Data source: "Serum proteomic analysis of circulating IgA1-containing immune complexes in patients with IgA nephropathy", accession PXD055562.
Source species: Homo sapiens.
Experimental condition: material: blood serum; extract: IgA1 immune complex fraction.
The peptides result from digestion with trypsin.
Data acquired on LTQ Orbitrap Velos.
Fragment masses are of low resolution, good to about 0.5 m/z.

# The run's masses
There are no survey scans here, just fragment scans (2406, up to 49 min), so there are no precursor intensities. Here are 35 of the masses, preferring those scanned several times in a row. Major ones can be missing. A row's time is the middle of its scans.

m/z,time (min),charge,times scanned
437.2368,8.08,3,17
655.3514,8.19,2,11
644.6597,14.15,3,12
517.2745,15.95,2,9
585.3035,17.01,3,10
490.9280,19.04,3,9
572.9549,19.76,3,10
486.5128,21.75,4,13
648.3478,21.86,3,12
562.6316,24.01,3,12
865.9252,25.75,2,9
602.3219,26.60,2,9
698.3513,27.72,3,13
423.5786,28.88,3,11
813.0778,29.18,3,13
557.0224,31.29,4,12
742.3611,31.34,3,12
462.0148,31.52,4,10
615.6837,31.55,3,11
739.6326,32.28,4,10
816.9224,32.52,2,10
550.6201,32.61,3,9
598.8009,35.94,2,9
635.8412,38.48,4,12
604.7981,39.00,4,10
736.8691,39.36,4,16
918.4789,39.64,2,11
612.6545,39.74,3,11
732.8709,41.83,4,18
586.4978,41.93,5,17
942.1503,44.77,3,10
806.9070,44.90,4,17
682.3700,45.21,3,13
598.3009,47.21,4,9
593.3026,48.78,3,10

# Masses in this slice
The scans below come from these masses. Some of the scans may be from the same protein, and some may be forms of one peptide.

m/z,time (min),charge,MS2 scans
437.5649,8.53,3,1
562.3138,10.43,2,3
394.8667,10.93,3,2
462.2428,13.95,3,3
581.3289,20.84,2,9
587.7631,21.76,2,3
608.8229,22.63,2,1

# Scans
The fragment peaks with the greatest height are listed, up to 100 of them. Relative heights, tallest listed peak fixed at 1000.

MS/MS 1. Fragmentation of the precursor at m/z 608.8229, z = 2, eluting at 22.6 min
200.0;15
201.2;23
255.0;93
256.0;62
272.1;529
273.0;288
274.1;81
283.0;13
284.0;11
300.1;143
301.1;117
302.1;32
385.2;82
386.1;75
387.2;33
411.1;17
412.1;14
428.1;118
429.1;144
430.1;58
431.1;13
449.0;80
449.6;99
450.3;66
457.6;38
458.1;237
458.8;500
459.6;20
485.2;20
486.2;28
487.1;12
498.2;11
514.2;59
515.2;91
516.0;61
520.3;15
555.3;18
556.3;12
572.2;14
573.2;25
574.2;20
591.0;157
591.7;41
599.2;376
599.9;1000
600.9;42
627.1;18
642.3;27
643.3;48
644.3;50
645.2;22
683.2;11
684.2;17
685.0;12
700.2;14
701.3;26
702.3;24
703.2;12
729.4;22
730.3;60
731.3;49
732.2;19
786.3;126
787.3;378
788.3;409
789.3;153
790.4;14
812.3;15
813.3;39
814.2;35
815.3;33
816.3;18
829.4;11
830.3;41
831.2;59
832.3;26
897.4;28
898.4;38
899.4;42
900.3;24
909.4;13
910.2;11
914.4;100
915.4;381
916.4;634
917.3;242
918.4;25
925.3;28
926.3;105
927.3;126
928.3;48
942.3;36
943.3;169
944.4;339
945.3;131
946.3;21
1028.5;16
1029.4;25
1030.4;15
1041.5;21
Interpretation: no peptide assigned

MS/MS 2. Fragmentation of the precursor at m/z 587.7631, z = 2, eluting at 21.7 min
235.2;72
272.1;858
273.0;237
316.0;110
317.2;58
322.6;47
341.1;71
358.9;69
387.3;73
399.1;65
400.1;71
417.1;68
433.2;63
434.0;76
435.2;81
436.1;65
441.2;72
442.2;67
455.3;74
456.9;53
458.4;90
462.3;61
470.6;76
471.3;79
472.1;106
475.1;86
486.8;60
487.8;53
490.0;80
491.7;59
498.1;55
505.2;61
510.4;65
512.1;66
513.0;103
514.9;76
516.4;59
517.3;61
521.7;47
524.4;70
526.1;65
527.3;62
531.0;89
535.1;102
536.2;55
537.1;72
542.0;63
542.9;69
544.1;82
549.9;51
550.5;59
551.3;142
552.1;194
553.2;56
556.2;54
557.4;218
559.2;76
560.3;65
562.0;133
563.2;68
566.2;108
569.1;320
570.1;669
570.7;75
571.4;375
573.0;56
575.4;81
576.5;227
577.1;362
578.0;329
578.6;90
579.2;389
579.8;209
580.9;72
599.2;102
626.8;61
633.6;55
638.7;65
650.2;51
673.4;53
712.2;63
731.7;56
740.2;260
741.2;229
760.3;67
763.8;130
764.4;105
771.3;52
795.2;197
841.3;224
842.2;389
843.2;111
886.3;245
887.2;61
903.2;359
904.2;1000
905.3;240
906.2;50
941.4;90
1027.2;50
Interpretation: FSVTYSCDPR
Probability: 99%
Other contenders: n/a
What each peak is: 272.1 y2, 577.1 y5, 740.2 y6, 841.3 y7, 435.2 b4, 903.2 b8, 472.1 y4-H2O, 559.2 y5-H2O, 316.0 b3-H2O, 417.1 b4-H2O, 578.6 p-H2O++

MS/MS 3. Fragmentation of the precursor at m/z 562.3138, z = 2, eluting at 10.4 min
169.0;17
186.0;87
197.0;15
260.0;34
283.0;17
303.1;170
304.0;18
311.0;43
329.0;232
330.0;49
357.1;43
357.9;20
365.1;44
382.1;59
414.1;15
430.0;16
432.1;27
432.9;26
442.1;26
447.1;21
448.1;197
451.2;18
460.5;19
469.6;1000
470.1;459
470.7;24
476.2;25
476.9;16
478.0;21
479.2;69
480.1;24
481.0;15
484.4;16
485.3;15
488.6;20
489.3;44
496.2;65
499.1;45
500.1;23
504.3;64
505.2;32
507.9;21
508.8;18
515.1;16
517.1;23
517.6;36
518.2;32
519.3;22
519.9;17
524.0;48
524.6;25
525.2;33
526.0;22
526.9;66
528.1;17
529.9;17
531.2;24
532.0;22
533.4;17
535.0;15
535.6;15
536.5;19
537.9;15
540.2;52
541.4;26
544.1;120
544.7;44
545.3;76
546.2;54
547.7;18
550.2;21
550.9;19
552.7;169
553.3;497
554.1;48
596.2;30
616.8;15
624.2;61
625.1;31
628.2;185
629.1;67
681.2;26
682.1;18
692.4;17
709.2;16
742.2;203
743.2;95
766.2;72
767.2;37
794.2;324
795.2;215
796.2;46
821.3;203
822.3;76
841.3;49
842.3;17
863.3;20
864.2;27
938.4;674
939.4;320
Interpretation: GKPVNPVEQR
Probability: 99%
Other contenders: n/a
What each peak is: 303.1 y2, 432.1 y3, 531.2 y4, 628.2 y5, 742.2 y6, 841.3 y7, 938.4 y8, 469.6 y8++, 186.0 b2, 382.1 b4, 496.2 b5, 821.3 b8, 365.1 b4-NH3, 479.2 b5-NH3, 553.3 p-H2O++, 480.1 b5-NH3 isotope, 629.1 y5 isotope, 743.2 y6 isotope, 822.3 b8 isotope, 842.3 y7 isotope, 939.4 y8 isotope

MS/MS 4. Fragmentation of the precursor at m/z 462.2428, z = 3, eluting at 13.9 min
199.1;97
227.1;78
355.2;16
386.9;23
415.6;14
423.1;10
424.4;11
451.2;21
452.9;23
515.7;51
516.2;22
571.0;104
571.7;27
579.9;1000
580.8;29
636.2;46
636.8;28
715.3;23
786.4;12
Interpretation: LIQEAPKPECEK
Probability: 90%
Other contenders: n/a
What each peak is: 451.2 y8++, 515.7 y9++, 579.9 y10++, 386.9 y10+++, 636.2 y11++, 227.1 b2, 355.2 b3, 715.3 y6-H2O, 571.0 y10-H2O++, 199.1 a2

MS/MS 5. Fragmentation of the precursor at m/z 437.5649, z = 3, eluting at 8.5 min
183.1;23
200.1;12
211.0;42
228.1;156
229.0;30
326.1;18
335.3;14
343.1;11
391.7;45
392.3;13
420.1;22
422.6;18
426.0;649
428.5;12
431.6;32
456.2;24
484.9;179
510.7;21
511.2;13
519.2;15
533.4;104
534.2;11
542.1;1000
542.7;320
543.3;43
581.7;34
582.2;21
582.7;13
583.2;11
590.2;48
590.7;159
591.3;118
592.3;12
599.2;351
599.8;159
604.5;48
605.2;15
Interpretation: VQGRSEAGAGPGPK
Probability: 95%
Other contenders: n/a
What each peak is: 542.1 y12++, 228.1 b2, 533.4 y12-H2O++, 211.0 b2-NH3

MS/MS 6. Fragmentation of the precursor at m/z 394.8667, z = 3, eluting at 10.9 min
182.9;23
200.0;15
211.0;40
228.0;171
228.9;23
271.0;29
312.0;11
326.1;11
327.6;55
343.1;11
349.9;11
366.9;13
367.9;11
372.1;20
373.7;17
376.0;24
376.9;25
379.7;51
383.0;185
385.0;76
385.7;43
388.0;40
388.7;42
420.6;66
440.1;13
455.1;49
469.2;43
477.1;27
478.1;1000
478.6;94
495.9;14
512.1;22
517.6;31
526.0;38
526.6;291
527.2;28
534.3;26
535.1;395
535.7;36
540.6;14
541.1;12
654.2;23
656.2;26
Interpretation: VQGRSEAGAGPGP
Probability: 65%
Other contenders: something unlisted, probability 35%
What each peak is: 455.1 y6, 478.1 y11++, 228.0 b2

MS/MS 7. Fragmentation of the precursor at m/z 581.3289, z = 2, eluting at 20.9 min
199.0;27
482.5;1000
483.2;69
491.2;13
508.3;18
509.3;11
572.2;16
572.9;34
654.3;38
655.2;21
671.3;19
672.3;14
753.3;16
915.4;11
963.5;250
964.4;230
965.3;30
Interpretation: unidentified

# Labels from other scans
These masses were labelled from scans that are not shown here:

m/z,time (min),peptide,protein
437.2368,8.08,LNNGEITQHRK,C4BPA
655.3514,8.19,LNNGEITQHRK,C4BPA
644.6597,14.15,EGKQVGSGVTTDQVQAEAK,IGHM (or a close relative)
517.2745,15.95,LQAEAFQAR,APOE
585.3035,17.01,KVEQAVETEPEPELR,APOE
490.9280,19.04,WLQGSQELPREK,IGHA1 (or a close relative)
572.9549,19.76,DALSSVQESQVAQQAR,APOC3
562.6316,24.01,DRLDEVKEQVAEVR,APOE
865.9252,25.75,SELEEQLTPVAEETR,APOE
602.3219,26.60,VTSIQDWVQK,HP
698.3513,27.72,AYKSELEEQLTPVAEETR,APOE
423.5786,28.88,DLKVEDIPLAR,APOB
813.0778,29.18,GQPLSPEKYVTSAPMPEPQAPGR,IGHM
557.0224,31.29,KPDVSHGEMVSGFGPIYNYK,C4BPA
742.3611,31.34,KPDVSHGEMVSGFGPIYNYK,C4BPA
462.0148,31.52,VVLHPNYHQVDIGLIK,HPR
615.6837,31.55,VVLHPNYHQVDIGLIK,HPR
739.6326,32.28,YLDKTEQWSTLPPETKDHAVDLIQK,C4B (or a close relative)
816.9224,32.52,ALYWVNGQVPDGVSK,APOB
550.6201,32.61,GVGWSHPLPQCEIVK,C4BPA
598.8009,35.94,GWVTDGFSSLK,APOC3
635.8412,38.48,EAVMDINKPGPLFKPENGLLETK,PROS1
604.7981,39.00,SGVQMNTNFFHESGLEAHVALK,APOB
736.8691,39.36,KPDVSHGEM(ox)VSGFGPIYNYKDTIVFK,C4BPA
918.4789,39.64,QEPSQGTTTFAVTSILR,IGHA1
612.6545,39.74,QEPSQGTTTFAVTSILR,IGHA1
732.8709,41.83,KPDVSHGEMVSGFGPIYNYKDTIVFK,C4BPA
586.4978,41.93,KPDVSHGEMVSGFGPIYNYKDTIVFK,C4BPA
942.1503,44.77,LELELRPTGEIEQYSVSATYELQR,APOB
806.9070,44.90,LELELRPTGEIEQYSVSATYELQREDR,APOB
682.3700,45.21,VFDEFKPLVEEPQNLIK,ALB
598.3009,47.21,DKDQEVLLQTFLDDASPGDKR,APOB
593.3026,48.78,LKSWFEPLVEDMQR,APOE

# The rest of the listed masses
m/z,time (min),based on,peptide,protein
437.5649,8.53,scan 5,VQGRSEAGAGPGPK,IMUP
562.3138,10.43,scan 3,GKPVNPVEQR,C1R
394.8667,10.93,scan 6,VQGRSEAGAGPGP (uncertain),"IMUP, if the peptide is right"
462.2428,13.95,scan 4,LIQEAPKPECEK,C4BPB
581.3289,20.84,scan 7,unknown,-
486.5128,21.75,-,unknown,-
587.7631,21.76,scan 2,FSVTYSCDPR,C4BPA
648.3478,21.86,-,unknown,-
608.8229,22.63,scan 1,unknown,-